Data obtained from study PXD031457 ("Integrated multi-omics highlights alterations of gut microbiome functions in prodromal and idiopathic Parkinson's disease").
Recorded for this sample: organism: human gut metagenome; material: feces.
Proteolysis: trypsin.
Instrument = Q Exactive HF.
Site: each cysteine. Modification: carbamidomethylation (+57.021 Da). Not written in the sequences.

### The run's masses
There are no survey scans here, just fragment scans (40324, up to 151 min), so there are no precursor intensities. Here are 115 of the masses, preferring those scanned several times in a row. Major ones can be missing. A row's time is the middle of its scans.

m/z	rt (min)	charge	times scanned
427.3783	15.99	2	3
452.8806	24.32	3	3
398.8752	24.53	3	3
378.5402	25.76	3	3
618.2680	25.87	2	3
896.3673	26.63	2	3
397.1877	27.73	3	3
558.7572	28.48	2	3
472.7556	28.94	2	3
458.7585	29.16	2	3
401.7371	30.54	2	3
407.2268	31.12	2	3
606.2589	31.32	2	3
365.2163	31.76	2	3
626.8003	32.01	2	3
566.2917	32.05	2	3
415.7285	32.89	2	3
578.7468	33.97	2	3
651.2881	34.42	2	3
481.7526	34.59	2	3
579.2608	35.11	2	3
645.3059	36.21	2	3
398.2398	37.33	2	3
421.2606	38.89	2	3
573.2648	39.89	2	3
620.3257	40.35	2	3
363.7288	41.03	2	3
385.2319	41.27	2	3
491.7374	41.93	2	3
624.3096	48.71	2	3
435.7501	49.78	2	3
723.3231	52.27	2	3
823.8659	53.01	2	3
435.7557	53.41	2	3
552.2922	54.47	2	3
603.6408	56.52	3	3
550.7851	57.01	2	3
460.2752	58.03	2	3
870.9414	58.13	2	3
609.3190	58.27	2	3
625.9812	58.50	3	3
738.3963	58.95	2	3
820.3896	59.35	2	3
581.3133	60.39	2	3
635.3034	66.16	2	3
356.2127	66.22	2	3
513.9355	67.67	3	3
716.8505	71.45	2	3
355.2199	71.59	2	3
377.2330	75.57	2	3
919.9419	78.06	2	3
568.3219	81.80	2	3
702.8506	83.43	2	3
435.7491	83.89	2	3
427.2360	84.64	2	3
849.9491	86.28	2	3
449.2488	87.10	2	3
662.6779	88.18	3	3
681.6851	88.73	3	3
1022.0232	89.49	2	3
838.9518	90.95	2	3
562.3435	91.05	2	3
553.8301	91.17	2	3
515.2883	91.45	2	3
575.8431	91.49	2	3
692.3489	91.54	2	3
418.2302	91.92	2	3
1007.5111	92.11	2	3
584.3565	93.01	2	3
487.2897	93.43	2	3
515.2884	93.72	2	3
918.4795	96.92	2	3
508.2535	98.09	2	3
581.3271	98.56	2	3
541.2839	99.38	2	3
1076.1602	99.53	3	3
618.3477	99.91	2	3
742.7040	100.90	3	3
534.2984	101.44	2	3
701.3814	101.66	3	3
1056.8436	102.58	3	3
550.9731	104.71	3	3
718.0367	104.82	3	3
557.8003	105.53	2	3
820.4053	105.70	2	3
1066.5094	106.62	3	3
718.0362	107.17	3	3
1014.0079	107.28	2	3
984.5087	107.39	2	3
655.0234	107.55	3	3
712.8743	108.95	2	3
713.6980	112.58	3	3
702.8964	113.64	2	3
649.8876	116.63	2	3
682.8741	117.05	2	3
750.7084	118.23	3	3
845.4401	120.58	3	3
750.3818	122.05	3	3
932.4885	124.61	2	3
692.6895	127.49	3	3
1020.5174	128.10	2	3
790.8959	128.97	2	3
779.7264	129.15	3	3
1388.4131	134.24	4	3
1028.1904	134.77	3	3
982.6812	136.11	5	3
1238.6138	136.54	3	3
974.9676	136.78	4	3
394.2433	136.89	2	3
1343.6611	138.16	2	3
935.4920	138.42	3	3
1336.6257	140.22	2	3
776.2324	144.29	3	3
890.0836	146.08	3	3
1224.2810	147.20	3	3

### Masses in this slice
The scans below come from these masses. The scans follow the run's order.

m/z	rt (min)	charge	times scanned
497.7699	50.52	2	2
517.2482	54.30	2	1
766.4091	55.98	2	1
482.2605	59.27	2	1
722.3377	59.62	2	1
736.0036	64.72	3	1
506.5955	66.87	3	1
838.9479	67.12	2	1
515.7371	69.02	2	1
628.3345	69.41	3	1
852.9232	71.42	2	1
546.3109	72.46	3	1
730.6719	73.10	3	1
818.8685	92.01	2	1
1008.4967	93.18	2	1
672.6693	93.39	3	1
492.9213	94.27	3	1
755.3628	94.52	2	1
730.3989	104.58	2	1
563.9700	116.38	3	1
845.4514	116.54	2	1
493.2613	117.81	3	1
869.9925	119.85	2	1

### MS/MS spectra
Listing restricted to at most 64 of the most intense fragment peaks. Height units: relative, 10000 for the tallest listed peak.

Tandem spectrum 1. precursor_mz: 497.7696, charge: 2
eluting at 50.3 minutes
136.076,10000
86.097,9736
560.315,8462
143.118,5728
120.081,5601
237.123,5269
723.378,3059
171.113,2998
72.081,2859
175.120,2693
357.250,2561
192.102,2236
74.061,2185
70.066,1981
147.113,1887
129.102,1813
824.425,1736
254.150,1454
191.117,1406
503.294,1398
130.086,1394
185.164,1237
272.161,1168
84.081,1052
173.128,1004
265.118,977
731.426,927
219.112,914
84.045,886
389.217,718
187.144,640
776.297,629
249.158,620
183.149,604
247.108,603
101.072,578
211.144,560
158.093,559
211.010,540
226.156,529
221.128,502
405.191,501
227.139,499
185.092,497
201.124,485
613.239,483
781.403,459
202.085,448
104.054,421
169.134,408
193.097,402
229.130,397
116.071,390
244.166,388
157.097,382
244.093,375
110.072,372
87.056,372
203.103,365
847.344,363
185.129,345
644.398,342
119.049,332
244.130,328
Ranking:
#1 GLTYGGSLAR [99%]
Peak labels: {"T immonium": 74.061, "L/I immonium": 86.097, "Y immonium": 136.076, "a2+": 143.118, "y1-NH3+": 158.093, "b2+": 171.113, "SL-CO internal": 173.128, "y1+": 175.120, "LA internal": 185.129, "SL internal": 201.124, "GGS internal": 202.085, "y2-NH3+": 229.130, "TY-CO internal": 237.123, "a3+": 244.166, "TY-H2O internal": 247.108, "b3-H2O+": 254.150, "TY internal": 265.118, "b3+": 272.161, "y5+": 503.294, "y6+": 560.315, "y7+": 723.378, "y8+": 824.425}

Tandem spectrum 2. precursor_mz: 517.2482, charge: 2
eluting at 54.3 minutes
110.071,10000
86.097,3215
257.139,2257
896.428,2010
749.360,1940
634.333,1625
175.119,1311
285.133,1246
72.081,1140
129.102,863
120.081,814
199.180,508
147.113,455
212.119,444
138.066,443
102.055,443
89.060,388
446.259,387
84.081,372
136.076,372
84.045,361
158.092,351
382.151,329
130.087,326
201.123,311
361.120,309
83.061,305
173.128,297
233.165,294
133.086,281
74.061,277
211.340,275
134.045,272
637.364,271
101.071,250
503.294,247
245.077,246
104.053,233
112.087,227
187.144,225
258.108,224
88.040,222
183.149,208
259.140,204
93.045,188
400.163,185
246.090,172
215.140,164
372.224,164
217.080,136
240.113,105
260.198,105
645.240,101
Ranking:
#1 HFDMNLTR [99%]
Peak labels: {"T immonium": 74.061, "L/I immonium": 86.097, "D immonium": 88.040, "M immonium": 104.053, "H immonium": 110.071, "R-NH3 immonium": 112.087, "F immonium": 120.081, "y1-NH3+": 158.092, "y1+": 175.119, "LT-CO internal": 187.144, "LT internal": 215.140, "MN internal": 246.090, "a2+": 257.139, "y2-NH3+": 259.140, "b2+": 285.133, "DMN internal": 361.120, "y3-NH3+": 372.224, "b3-H2O+": 382.151, "b3+": 400.163, "y4+": 503.294, "y5+": 634.333, "b5+": 645.240, "y6+": 749.360, "y7+": 896.428}

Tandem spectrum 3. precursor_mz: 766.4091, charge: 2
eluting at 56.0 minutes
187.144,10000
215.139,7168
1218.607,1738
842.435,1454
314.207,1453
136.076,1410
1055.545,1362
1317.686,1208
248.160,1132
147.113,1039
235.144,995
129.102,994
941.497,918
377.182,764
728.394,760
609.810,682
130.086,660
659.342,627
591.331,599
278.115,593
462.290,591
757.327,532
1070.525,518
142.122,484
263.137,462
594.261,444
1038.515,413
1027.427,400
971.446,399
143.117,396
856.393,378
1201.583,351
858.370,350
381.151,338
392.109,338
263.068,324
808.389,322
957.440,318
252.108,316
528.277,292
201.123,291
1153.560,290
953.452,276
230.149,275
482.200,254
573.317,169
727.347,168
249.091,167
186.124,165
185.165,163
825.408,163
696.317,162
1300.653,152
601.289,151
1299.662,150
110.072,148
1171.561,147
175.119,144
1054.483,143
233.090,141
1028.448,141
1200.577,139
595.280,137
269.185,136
Ranking:
#1 TIVYNVNHETLTK [99%]
Peak labels: {"H immonium": 110.072, "y1-H2O+": 129.102, "y1-NH3+": 130.086, "Y immonium": 136.076, "y1+": 147.113, "a2+": 187.144, "b2+": 215.139, "y2-H2O+": 230.149, "VY-CO internal": 235.144, "y2+": 248.160, "NH internal": 252.108, "VY internal": 263.137, "YN internal": 278.115, "b3+": 314.207, "VYN internal": 377.182, "NHE internal": 381.151, "y4+": 462.290, "NHET internal": 482.200, "y9++": 528.277, "y10-NH3++": 601.289, "y10++": 609.810, "y11++": 659.342, "y6+": 728.394, "y7-NH3+": 825.408, "y7+": 842.435, "y9-NH3+": 1038.515, "y9+": 1055.545, "b9+": 1070.525, "b10-H2O+": 1153.560, "b10+": 1171.561, "y10-NH3+": 1201.583, "y10+": 1218.607, "y11-H2O+": 1299.662, "y11-NH3+": 1300.653, "y11+": 1317.686}

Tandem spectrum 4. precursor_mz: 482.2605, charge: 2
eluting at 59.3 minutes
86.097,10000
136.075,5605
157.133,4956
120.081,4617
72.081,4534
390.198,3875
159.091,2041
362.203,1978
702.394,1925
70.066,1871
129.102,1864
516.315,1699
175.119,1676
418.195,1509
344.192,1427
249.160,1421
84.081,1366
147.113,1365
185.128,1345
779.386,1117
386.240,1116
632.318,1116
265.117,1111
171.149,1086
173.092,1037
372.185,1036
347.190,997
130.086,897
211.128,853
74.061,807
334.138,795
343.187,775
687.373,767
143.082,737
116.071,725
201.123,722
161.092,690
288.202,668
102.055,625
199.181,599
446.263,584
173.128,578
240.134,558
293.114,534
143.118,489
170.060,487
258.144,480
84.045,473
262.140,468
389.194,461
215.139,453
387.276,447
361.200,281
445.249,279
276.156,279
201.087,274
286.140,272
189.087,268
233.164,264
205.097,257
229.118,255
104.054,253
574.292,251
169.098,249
Ranking:
#1 ALFGEVAEK [90%]
Peak labels: {"V immonium": 72.081, "E-H2O immonium": 84.045, "K-NH3 immonium": 84.081, "L/I immonium": 86.097, "E immonium": 102.055, "F immonium": 120.081, "y1-H2O+": 129.102, "y1-NH3+": 130.086, "y1+": 147.113, "a2+": 157.133, "AE-CO internal": 173.092, "b2+": 185.128, "AE internal": 201.087, "EV-CO internal": 201.123, "FG internal": 205.097, "EV internal": 229.118, "y2-H2O+": 258.144, "y2+": 276.156, "GEV internal": 286.140, "FGE internal": 334.138, "y3+": 347.190, "y7++": 390.198, "y4+": 446.263, "y6+": 632.318, "y7+": 779.386}

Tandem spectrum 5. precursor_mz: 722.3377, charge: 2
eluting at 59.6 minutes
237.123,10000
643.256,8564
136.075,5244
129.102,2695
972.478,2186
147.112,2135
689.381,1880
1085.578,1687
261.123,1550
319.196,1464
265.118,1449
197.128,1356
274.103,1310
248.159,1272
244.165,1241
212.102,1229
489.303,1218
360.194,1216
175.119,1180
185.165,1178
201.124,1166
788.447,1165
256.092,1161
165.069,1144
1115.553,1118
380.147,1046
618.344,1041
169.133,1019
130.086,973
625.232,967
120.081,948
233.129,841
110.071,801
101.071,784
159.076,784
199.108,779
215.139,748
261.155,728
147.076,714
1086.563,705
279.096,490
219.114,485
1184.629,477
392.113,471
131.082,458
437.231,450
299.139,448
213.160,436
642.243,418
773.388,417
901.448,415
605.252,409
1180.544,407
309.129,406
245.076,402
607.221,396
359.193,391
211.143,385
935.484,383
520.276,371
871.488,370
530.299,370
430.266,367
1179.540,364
Ranking:
#1 TYDEM[Oxidation]VAEGLATK [99%]
Peak labels: {"y1-H2O+": 129.102, "y1-NH3+": 130.086, "Y immonium": 136.075, "y1+": 147.112, "a2+": 237.123, "y2+": 248.159, "b2+": 265.118, "y3+": 319.196, "b3+": 380.147, "DEM[Oxidation] internal": 392.113, "y5+": 489.303, "y6+": 618.344, "y7+": 689.381, "y8+": 788.447, "y9-CH4SO+": 871.488, "y9+": 935.484, "y11-CH4SO+": 1115.553, "y11+": 1179.540, "y11+ isotope": 1180.544}

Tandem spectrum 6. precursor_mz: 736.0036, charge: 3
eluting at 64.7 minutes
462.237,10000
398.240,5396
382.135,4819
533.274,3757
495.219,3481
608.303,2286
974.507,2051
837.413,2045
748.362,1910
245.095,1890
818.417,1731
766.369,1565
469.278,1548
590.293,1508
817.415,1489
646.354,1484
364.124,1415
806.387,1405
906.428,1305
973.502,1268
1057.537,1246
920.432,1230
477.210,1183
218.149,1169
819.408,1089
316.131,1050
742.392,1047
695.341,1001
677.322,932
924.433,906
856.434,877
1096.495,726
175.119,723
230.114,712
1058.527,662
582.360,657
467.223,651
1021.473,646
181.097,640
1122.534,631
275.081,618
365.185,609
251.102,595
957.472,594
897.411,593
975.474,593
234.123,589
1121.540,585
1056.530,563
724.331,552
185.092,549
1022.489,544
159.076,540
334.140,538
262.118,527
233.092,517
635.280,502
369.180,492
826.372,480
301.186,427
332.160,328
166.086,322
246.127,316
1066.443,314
Ranking:
#1 EDHIISAASCTTNCLAPM[Oxidation]AK [99%]
Peak labels: {"SA internal": 159.076, "y2+": 218.149, "SAA internal": 230.114, "PM[Oxidation] internal": 245.095, "NC internal": 275.081, "y3-CH4SO+": 301.186, "APM[Oxidation] internal": 316.131, "b3-H2O+": 364.124, "y3+": 365.185, "b3+": 382.135, "y4-CH4SO+": 398.240, "y4+": 462.237, "a4+": 467.223, "y5-CH4SO+": 469.278, "b4-H2O+": 477.210, "b4+": 495.219, "y5+": 533.274, "y6-CH4SO+": 582.360, "b5-H2O+": 590.293, "b5+": 608.303, "y6+": 646.354, "b6-H2O+": 677.322, "b6+": 695.341, "y7-CH4SO+": 742.392, "b7-H2O+": 748.362, "b7+": 766.369, "y7+": 806.387, "b8+": 837.413, "y8-CH4SO+": 856.434, "b9-H2O+": 906.428, "y8+": 920.432, "b9+": 924.433, "y9-CH4SO+": 957.472, "y9+": 1021.473, "y9+ isotope": 1022.489, "y10-CH4SO+": 1058.527, "y10+": 1122.534}

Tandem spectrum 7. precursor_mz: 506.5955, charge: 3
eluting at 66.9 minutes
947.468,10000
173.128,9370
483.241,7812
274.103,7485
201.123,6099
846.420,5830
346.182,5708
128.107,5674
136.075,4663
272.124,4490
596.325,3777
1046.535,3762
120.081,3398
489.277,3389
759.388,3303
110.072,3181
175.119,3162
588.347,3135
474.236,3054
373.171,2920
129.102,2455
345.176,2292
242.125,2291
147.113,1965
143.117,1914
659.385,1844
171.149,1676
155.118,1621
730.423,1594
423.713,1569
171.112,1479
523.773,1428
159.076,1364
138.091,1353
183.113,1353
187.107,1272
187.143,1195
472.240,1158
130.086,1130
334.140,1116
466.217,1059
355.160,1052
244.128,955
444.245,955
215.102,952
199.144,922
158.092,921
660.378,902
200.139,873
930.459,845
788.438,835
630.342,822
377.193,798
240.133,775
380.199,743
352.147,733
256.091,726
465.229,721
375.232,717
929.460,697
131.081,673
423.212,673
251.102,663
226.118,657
Ranking:
#1 VTGDVVTSYIHGGGR [99%]
Peak labels: {"H immonium": 110.072, "TG-CO internal": 131.081, "Y immonium": 136.075, "y1-NH3+": 158.092, "TG internal": 159.076, "VV-CO internal": 171.149, "a2+": 173.128, "y1+": 175.119, "b2-H2O+": 183.113, "DV-CO internal": 187.107, "VV internal": 199.144, "b2+": 201.123, "DV internal": 215.102, "b3-H2O+": 240.133, "y5++": 242.125, "SY internal": 251.102, "TGD-H2O internal": 256.091, "GDV internal": 272.124, "TGD internal": 274.103, "TSY-H2O internal": 334.140, "a4+": 345.176, "y4+": 346.182, "TSY internal": 352.147, "b4-H2O+": 355.160, "b4+": 373.171, "y7++": 380.199, "y8++": 423.713, "a5+": 444.245, "y9-H2O++": 465.229, "y5-NH3+": 466.217, "b5+": 472.240, "y9++": 474.236, "y5+": 483.241, "y10++": 523.773, "y6+": 596.325, "b8+": 759.388, "y8+": 846.420, "y9-H2O+": 929.460, "y9+": 947.468, "y10+": 1046.535}

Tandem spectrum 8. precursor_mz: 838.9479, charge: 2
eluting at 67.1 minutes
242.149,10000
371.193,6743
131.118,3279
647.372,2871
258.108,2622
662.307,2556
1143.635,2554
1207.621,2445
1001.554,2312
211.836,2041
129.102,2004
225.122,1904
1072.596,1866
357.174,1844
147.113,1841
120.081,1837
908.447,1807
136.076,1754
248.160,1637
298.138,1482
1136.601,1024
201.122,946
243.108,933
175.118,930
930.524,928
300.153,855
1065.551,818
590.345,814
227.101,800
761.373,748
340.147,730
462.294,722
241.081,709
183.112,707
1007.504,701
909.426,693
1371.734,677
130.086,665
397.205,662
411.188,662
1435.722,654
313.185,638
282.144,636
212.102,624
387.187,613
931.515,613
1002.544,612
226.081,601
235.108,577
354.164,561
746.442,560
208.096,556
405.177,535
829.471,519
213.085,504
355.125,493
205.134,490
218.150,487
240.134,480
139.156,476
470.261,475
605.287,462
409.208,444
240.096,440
Ranking:
#1 LQEVASATMVGGATLTK [60%]
#2 LQEVAAATM[Oxidation]VGGATLTK [25%]
More than one peptide fits the precursor and some of the fragments.
Peak labels (first sequence): {"y1-H2O+": 129.102, "y1-NH3+": 130.086, "y1+": 147.113, "b2-NH3+": 225.122, "b2+": 242.149, "y2+": 248.160, "EVA-H2O internal": 282.144, "EVA internal": 300.153, "b3-NH3+": 354.164, "QEV internal": 357.174, "b3+": 371.193, "EVAS internal": 387.187, "y4+": 462.294, "b4+": 470.261, "y6+": 590.345, "y7+": 647.372, "y8+": 746.442, "y12+": 1136.601, "y13+": 1207.621}

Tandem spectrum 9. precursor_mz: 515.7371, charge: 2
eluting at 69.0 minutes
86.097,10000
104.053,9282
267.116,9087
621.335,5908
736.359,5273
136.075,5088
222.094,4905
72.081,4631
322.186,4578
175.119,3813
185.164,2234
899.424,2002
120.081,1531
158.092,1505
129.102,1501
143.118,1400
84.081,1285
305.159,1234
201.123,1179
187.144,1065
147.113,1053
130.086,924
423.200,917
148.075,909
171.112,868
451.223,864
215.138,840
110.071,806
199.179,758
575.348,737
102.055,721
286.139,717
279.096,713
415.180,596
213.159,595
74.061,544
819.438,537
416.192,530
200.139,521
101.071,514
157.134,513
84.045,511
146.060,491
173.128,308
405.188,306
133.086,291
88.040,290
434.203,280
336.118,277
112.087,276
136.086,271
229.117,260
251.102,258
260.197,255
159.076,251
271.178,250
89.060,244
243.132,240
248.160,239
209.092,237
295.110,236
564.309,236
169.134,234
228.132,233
Ranking:
#1 M[Oxidation]FDGIEFR [95%]
Peak labels: {"E-H2O immonium": 84.045, "L/I immonium": 86.097, "D immonium": 88.040, "E immonium": 102.055, "M immonium": 104.053, "R-NH3 immonium": 112.087, "F immonium": 120.081, "GI-CO internal": 143.118, "y1-NH3+": 158.092, "GI internal": 171.112, "y1+": 175.119, "IE-CO internal": 215.138, "IE internal": 243.132, "a2+": 267.116, "DGI internal": 286.139, "b2+": 295.110, "y2-NH3+": 305.159, "y2+": 322.186, "DGIE internal": 415.180, "y3-NH3+": 434.203, "y3+": 451.223, "y4+": 564.309, "y5+": 621.335, "y6+": 736.359}

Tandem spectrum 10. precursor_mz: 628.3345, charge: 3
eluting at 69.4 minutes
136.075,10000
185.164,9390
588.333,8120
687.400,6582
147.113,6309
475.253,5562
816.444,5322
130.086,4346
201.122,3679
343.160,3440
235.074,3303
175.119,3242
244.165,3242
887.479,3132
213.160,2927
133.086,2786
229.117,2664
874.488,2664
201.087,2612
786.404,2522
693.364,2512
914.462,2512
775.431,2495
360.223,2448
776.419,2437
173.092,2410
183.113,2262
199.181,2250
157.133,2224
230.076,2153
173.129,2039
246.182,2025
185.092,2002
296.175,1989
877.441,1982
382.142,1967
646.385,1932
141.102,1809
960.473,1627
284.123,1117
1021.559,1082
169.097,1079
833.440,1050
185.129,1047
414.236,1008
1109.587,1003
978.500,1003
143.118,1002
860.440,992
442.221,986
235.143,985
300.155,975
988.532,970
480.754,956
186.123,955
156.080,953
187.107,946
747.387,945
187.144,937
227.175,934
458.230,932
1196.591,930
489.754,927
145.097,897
Ranking:
#1 VINTHGATTTAEVLDNVK [99%]
Peak labels: {"y1-NH3+": 130.086, "AT-CO internal": 145.097, "y1+": 147.113, "AT internal": 173.092, "a2+": 185.164, "AE internal": 201.087, "EV-CO internal": 201.122, "b2+": 213.160, "EV internal": 229.117, "DN internal": 230.076, "y2+": 246.182, "AEV internal": 300.155, "LDN internal": 343.160, "y3+": 360.223, "y4-NH3+": 458.230, "y4+": 475.253, "b10-H2O++": 489.754, "y5+": 588.333, "y6+": 687.400, "b7+": 693.364, "y7+": 816.444, "b17-NH3++": 860.440, "b9-H2O+": 877.441, "y8+": 887.479, "b10-H2O+": 978.500, "y9+": 988.532, "b12+": 1196.591}

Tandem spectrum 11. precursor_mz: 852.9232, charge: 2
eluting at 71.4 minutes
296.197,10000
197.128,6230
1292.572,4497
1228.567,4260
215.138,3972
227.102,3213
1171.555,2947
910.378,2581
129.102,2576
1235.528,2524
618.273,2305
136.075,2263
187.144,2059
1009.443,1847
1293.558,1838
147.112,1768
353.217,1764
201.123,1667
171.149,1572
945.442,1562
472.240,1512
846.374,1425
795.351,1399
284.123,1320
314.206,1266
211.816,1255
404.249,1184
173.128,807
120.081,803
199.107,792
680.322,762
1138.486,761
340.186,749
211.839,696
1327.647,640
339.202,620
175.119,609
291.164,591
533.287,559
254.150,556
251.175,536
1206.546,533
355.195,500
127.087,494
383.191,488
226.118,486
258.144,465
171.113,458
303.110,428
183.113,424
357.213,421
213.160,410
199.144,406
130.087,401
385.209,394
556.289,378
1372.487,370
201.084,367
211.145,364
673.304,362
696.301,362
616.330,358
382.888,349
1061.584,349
Ranking:
#1 ITVVGPEVDDM[Oxidation]ELGSK [99%]
Peak labels: {"y1-H2O+": 129.102, "y1-NH3+": 130.087, "y1+": 147.112, "LG internal": 171.113, "VV-CO internal": 171.149, "TV-CO internal": 173.128, "TV-H2O internal": 183.113, "a2+": 187.144, "b2-H2O+": 197.128, "PE-CO internal": 199.107, "VV internal": 199.144, "TV internal": 201.123, "b2+": 215.138, "PE internal": 227.102, "VGP internal": 254.150, "LGS internal": 258.144, "GPE internal": 284.123, "y3+": 291.164, "b3-H2O+": 296.197, "b3+": 314.206, "VVGP internal": 353.217, "TVVG internal": 357.213, "VGPE internal": 383.191, "y4+": 404.249, "y5+": 533.287, "y6-CH4SO+": 616.330, "y11++": 618.273, "y6+": 680.322, "y7+": 795.351, "y8-CH4SO+": 846.374, "y8+": 910.378, "y9-CH4SO+": 945.442, "y9+": 1009.443, "y10+": 1138.486, "y11-CH4SO+": 1171.555, "y12-CH4SO+": 1228.567, "y11+": 1235.528, "y12+": 1292.572, "y12+ isotope": 1293.558, "y13-CH4SO+": 1327.647}

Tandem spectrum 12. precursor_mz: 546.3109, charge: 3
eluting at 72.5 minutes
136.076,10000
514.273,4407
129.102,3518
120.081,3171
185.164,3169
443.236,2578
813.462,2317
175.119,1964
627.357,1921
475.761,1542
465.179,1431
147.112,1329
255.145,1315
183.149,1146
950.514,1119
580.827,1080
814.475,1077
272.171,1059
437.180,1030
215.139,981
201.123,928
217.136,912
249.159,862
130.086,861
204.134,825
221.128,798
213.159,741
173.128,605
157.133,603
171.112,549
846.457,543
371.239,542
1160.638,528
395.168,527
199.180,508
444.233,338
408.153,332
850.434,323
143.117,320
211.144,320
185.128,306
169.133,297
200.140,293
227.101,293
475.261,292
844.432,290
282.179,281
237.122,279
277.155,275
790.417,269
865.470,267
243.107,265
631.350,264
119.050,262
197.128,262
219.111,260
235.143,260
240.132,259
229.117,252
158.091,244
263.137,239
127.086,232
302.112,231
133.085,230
Ranking:
#1 IVYTPLHGTGNIPVR [98%]
Peak labels: {"Y immonium": 136.076, "y1-NH3+": 158.091, "y1+": 175.119, "a2+": 185.164, "b2+": 213.159, "y3+": 371.239, "y9++": 475.761, "y11++": 580.827, "y12++": 631.350, "y8+": 813.462, "y8+ isotope": 814.475, "y9+": 950.514, "y11+": 1160.638}

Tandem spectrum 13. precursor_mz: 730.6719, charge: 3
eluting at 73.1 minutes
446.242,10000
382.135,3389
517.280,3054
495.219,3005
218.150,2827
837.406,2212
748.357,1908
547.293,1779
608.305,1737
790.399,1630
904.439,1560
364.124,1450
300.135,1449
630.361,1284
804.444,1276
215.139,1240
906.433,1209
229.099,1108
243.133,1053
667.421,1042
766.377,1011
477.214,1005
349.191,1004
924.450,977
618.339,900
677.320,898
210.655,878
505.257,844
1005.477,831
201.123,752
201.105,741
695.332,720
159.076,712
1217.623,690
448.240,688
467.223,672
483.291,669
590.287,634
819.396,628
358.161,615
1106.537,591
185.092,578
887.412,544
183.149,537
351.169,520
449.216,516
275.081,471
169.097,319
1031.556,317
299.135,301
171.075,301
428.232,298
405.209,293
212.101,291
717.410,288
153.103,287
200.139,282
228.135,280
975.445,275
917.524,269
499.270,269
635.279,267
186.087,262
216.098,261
Against scan 6, the neutral mass is about 16.00 Da lighter. Recurring here: scan 6's b3+, b4+, b5+, b6+, b7+, b8+, b9+ and y2+. Moved by the same mass: scan 6's y3+ to 349.191, y4+ to 446.242, y5+ to 517.280, y6+ to 630.361, y7+ to 790.399.
Ranking:
#1 EDHIISAASCTTNCLAPMAK [99%]
Peak labels: {"SA internal": 159.076, "AP internal": 169.097, "y2-H2O+": 200.139, "PM-CO internal": 201.105, "y2-NH3+": 201.123, "TN internal": 216.098, "y2+": 218.150, "PM internal": 229.099, "NC internal": 275.081, "APM internal": 300.135, "y3+": 349.191, "b3-H2O+": 364.124, "b3+": 382.135, "y4-H2O+": 428.232, "y4+": 446.242, "a4+": 467.223, "b4-H2O+": 477.214, "b4+": 495.219, "y5+": 517.280, "b5-H2O+": 590.287, "b5+": 608.305, "y6+": 630.361, "b6+": 695.332, "y14++": 748.357, "b7+": 766.377, "y7+": 790.399, "b8-H2O+": 819.396, "b8+": 837.406, "y8-NH3+": 887.412, "y8+": 904.439, "b9-H2O+": 906.433, "b9+": 924.450, "y9+": 1005.477, "y10+": 1106.537}

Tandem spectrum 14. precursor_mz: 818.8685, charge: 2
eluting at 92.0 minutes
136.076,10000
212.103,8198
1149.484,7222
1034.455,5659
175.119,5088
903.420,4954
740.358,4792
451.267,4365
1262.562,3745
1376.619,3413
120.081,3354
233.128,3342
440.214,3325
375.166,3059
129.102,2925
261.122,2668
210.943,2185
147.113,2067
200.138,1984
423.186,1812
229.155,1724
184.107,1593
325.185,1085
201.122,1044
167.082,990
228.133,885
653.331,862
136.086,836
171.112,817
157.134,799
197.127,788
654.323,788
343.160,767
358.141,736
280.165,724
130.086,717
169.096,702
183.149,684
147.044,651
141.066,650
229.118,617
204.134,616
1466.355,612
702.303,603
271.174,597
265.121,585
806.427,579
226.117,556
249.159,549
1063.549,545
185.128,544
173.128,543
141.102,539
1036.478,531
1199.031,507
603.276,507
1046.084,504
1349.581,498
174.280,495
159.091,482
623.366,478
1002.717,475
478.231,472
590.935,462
Ranking:
#1 YPNLDMYSSDYLR [99%]
Peak labels: {"Y immonium": 136.076, "y1+": 175.119, "PN-CO internal": 184.107, "NL-CO internal": 200.138, "LD-CO internal": 201.122, "PN internal": 212.103, "NL internal": 228.133, "LD internal": 229.118, "a2+": 233.128, "b2+": 261.122, "y2-NH3+": 271.174, "PNL internal": 325.185, "NLD internal": 343.160, "b3-NH3+": 358.141, "b3+": 375.166, "PNLD internal": 440.214, "y3+": 451.267, "b5+": 603.276, "y5+": 653.331, "y6+": 740.358, "y7+": 903.420, "y8+": 1034.455, "y9+": 1149.484, "y10+": 1262.562, "y11+": 1376.619}

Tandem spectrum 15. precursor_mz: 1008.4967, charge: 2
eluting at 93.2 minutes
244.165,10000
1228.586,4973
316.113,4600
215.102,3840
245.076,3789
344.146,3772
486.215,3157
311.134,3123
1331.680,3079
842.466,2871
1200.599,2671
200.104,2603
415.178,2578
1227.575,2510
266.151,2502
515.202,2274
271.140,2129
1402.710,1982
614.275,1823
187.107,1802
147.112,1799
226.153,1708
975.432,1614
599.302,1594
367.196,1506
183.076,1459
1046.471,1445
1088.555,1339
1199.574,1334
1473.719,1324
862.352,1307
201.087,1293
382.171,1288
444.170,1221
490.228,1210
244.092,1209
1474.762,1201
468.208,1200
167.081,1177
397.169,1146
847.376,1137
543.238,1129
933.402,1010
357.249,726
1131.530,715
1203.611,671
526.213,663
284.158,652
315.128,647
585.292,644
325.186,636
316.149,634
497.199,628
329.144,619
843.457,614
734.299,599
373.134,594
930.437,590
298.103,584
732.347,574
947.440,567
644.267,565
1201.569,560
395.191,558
Ranking:
#1 VDEAQAAGADFVGGEELIPK [99%]
Peak labels: {"y1+": 147.112, "a2+": 187.107, "AAG internal": 200.104, "b2+": 215.102, "y2-H2O+": 226.153, "GAD internal": 244.092, "y2+": 244.165, "AQA internal": 271.140, "DEA-H2O internal": 298.103, "EAQ-H2O internal": 311.134, "AGAD internal": 315.128, "DEA internal": 316.113, "a3+": 316.149, "EAQ internal": 329.144, "b3+": 344.146, "y3+": 357.249, "GGEE internal": 373.134, "b4-H2O+": 397.169, "b4+": 415.178, "DEAQ internal": 444.170, "b5-NH3+": 526.213, "b5+": 543.238, "b6+": 614.275, "y8+": 842.466, "y8+ isotope": 843.457, "y11+": 1203.611, "y13+": 1331.680, "y14+": 1402.710, "y15+": 1473.719}

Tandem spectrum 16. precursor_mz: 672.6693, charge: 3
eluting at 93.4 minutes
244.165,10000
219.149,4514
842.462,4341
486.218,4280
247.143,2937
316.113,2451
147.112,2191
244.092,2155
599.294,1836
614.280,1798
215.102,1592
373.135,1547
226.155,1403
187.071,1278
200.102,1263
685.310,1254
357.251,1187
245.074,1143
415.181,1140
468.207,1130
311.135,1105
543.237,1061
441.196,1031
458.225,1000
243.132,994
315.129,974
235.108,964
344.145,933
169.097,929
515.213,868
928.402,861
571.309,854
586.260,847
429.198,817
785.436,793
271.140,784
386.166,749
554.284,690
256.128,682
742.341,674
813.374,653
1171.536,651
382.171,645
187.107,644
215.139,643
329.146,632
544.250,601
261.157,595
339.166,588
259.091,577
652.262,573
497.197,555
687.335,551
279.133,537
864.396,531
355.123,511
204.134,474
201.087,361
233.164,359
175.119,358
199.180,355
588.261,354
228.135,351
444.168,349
The same neutral mass as scan 15, in a different charge state and at about the same time. Recurring here: scan 15's b3+, b4+, b5+, b6+, y1+, y2+, y3+ and y8+.
Ranking:
#1 VDEAQAAGADFVGGEELIPK [99%]
Peak labels: {"y1+": 147.112, "a2+": 187.107, "AAG internal": 200.102, "b2+": 215.102, "y2-H2O+": 226.155, "GAD internal": 244.092, "y2+": 244.165, "AQA internal": 271.140, "EAQ-H2O internal": 311.135, "AGAD internal": 315.129, "DEA internal": 316.113, "EAQ internal": 329.146, "b3+": 344.145, "y3+": 357.251, "GGEE internal": 373.135, "b4+": 415.181, "GEEL internal": 429.198, "DEAQ internal": 444.168, "b5+": 543.237, "b5+ isotope": 544.250, "b6+": 614.280, "b7+": 685.310, "b8+": 742.341, "y7+": 785.436, "b9+": 813.374, "y8+": 842.462, "b10+": 928.402}

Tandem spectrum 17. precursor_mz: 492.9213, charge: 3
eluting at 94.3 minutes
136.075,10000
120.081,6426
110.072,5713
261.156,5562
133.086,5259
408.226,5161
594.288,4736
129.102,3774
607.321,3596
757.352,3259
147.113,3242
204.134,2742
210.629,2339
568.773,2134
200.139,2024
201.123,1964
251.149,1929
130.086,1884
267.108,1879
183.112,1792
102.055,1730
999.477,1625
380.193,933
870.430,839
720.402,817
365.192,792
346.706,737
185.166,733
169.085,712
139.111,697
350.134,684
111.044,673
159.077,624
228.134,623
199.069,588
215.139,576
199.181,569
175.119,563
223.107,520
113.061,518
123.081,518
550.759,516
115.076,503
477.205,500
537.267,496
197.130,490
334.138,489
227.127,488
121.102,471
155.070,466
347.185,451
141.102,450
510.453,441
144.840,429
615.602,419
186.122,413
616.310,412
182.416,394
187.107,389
Ranking:
#1 LNLHEIYGEFGGK [99%]
Peak labels: {"E immonium": 102.055, "H immonium": 110.072, "F immonium": 120.081, "y1-H2O+": 129.102, "y1-NH3+": 130.086, "Y immonium": 136.075, "y1+": 147.113, "y2-H2O+": 186.122, "y2-NH3+": 187.107, "a2+": 200.139, "y2+": 204.134, "b2+": 228.134, "LH internal": 251.149, "y3+": 261.156, "HE internal": 267.108, "GEF internal": 334.138, "YGE internal": 350.134, "NLH internal": 365.192, "LHE internal": 380.193, "y4+": 408.226, "y5+": 537.267, "y10++": 568.773, "y6+": 594.288, "b5+": 607.321, "y11-H2O++": 616.310, "b6+": 720.402, "y7+": 757.352, "y8+": 870.430, "y9+": 999.477}

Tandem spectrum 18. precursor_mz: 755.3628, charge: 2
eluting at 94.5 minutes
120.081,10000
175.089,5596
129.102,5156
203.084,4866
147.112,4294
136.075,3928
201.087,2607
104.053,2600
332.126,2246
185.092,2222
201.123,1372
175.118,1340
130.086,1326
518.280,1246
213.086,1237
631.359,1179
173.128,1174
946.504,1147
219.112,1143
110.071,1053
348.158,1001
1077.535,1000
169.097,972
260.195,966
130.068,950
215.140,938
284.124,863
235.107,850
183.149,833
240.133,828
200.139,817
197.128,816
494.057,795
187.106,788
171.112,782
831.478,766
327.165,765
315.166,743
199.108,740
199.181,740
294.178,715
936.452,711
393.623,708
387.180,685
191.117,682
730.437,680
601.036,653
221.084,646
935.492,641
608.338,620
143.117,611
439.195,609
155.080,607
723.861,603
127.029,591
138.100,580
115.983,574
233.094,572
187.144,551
Ranking:
#1 MAETMDTVIEEIK [99%]
Peak labels: {"M immonium": 104.053, "y1-H2O+": 129.102, "y1-NH3+": 130.086, "y1+": 147.112, "a2+": 175.089, "b2+": 203.084, "y2+": 260.195, "b3+": 332.126, "y4+": 518.280, "y5+": 631.359, "y6+": 730.437, "y7+": 831.478, "y8+": 946.504, "y9+": 1077.535}

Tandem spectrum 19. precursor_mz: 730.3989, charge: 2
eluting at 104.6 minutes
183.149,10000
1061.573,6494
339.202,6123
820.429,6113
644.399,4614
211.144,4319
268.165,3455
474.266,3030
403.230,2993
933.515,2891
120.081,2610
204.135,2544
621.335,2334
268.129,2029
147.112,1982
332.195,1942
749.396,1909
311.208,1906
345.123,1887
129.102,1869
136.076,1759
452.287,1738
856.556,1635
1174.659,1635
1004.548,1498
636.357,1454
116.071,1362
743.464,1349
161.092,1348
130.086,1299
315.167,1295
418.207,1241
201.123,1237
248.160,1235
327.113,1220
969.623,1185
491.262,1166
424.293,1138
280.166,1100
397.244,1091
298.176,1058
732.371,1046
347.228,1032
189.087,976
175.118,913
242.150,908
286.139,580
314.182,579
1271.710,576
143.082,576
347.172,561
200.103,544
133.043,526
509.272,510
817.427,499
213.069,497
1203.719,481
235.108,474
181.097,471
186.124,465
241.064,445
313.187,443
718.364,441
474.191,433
Ranking:
#1 STPLGAIAQFAAQGK [99%]
Peak labels: {"F immonium": 120.081, "y1-H2O+": 129.102, "y1-NH3+": 130.086, "AA internal": 143.082, "y1+": 147.112, "a2+": 161.092, "PL-CO internal": 183.149, "y2-H2O+": 186.124, "b2+": 189.087, "AQ internal": 200.103, "y2+": 204.135, "PL internal": 211.144, "LGA internal": 242.150, "b3-H2O+": 268.129, "PLG internal": 268.165, "b3+": 286.139, "IAQ internal": 313.187, "y3-H2O+": 314.182, "y3-NH3+": 315.167, "y3+": 332.195, "PLGA internal": 339.202, "AQF internal": 347.172, "y4+": 403.230, "AQFA internal": 418.207, "PLGAI internal": 452.287, "y5+": 474.266, "b6-H2O+": 509.272, "y6+": 621.335, "y13++": 636.357, "y7-NH3+": 732.371, "y7+": 749.396, "y8+": 820.429, "y9+": 933.515, "y10+": 1004.548, "y11+": 1061.573, "y12+": 1174.659, "y13+": 1271.710}

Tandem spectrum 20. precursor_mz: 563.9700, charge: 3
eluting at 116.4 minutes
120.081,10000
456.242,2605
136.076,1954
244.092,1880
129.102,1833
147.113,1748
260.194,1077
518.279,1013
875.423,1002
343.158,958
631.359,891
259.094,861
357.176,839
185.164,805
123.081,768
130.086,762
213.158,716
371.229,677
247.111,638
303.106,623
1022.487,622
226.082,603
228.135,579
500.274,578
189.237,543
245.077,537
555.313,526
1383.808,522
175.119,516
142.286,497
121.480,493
Ranking:
#1 VLNEVIFDELEEIK [99%]
Peak labels: {"F immonium": 120.081, "y1-H2O+": 129.102, "y1-NH3+": 130.086, "y1+": 147.113, "a2+": 185.164, "b2+": 213.158, "NE-H2O internal": 226.082, "LN internal": 228.135, "NE internal": 244.092, "DE internal": 245.077, "EE internal": 259.094, "y2+": 260.194, "NEV internal": 343.158, "LNE internal": 357.176, "y3-H2O+": 371.229, "b4+": 456.242, "y4-H2O+": 500.274, "y4+": 518.279, "b5+": 555.313, "y5+": 631.359, "y7+": 875.423, "y8+": 1022.487}

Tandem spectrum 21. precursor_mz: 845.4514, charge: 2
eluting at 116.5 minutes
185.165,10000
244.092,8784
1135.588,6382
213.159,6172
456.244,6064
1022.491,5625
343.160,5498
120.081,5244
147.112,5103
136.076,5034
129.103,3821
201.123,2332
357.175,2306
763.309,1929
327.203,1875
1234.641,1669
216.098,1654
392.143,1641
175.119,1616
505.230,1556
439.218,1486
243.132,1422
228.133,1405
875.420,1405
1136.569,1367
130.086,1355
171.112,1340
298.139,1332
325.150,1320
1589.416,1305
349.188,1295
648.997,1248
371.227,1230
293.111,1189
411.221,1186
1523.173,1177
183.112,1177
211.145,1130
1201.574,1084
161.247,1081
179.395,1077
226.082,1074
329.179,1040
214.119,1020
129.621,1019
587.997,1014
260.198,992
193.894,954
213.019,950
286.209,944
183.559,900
The same neutral mass as scan 20, at another charge and at about the same time. Recurring here: that scan's b2+, b4+, y1+, y2+, y7+ and y8+.
Ranking:
#1 VLNEVIFDELEEIK [99%]
Peak labels: {"F immonium": 120.081, "y1-H2O+": 129.103, "y1-NH3+": 130.086, "y1+": 147.112, "a2+": 185.165, "b2+": 213.159, "NE-CO internal": 216.098, "NE-H2O internal": 226.082, "LN internal": 228.133, "EL internal": 243.132, "NE internal": 244.092, "y2+": 260.198, "NEV-H2O internal": 325.150, "b3+": 327.203, "NEV internal": 343.160, "LNE internal": 357.175, "y3-H2O+": 371.227, "FDE internal": 392.143, "b4-NH3+": 439.218, "b4+": 456.244, "IFDE internal": 505.230, "y7+": 875.420, "y8+": 1022.491, "y9+": 1135.588, "y10+": 1234.641}

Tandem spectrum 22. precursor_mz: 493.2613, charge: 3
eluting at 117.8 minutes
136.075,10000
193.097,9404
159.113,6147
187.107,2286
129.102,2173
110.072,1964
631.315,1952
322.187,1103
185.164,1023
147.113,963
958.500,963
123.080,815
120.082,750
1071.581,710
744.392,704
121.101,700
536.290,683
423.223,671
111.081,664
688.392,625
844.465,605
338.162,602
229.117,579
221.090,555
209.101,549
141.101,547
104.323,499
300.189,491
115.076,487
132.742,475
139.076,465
Ranking:
#1 GYSVLDVIHAFEK [99%]
Peak labels: {"H immonium": 110.072, "F immonium": 120.082, "y1-H2O+": 129.102, "Y immonium": 136.075, "y1+": 147.113, "SV-CO internal": 159.113, "SV internal": 187.107, "a2+": 193.097, "HA internal": 209.101, "b2+": 221.090, "LD internal": 229.117, "SVL internal": 300.189, "IHA internal": 322.187, "y3+": 423.223, "y9++": 536.290, "y5+": 631.315, "y6+": 744.392, "y8+": 958.500, "y9+": 1071.581}

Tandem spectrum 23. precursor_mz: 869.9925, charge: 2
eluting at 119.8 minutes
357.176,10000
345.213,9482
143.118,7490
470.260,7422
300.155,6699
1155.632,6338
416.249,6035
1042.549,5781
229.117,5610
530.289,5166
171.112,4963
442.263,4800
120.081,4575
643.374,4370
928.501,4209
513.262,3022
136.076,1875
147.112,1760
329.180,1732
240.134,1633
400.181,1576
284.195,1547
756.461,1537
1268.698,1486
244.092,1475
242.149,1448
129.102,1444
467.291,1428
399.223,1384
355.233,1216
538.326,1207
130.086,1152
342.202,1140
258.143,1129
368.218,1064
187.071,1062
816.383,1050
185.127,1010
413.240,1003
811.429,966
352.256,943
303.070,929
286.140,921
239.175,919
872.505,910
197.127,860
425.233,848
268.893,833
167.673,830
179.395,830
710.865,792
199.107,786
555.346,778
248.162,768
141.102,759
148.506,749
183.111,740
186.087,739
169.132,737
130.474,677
Ranking: unassigned

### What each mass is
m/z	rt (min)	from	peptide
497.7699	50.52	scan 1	GLTYGGSLAR
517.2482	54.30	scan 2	HFDMNLTR
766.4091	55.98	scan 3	TIVYNVNHETLTK
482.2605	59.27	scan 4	ALFGEVAEK
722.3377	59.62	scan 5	TYDEM[Oxidation]VAEGLATK
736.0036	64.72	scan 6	EDHIISAASCTTNCLAPM[Oxidation]AK
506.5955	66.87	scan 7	VTGDVVTSYIHGGGR
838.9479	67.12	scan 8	LQEVASATMVGGATLTK (uncertain)
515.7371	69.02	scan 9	M[Oxidation]FDGIEFR
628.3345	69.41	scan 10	VINTHGATTTAEVLDNVK
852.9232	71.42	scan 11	ITVVGPEVDDM[Oxidation]ELGSK
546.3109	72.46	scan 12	IVYTPLHGTGNIPVR
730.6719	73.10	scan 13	EDHIISAASCTTNCLAPMAK
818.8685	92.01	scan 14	YPNLDMYSSDYLR
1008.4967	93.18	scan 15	VDEAQAAGADFVGGEELIPK
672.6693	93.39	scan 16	VDEAQAAGADFVGGEELIPK
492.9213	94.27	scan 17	LNLHEIYGEFGGK
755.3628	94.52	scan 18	MAETMDTVIEEIK
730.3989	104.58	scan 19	STPLGAIAQFAAQGK
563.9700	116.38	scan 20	VLNEVIFDELEEIK
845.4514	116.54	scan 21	VLNEVIFDELEEIK
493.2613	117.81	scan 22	GYSVLDVIHAFEK
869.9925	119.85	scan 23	unlabelled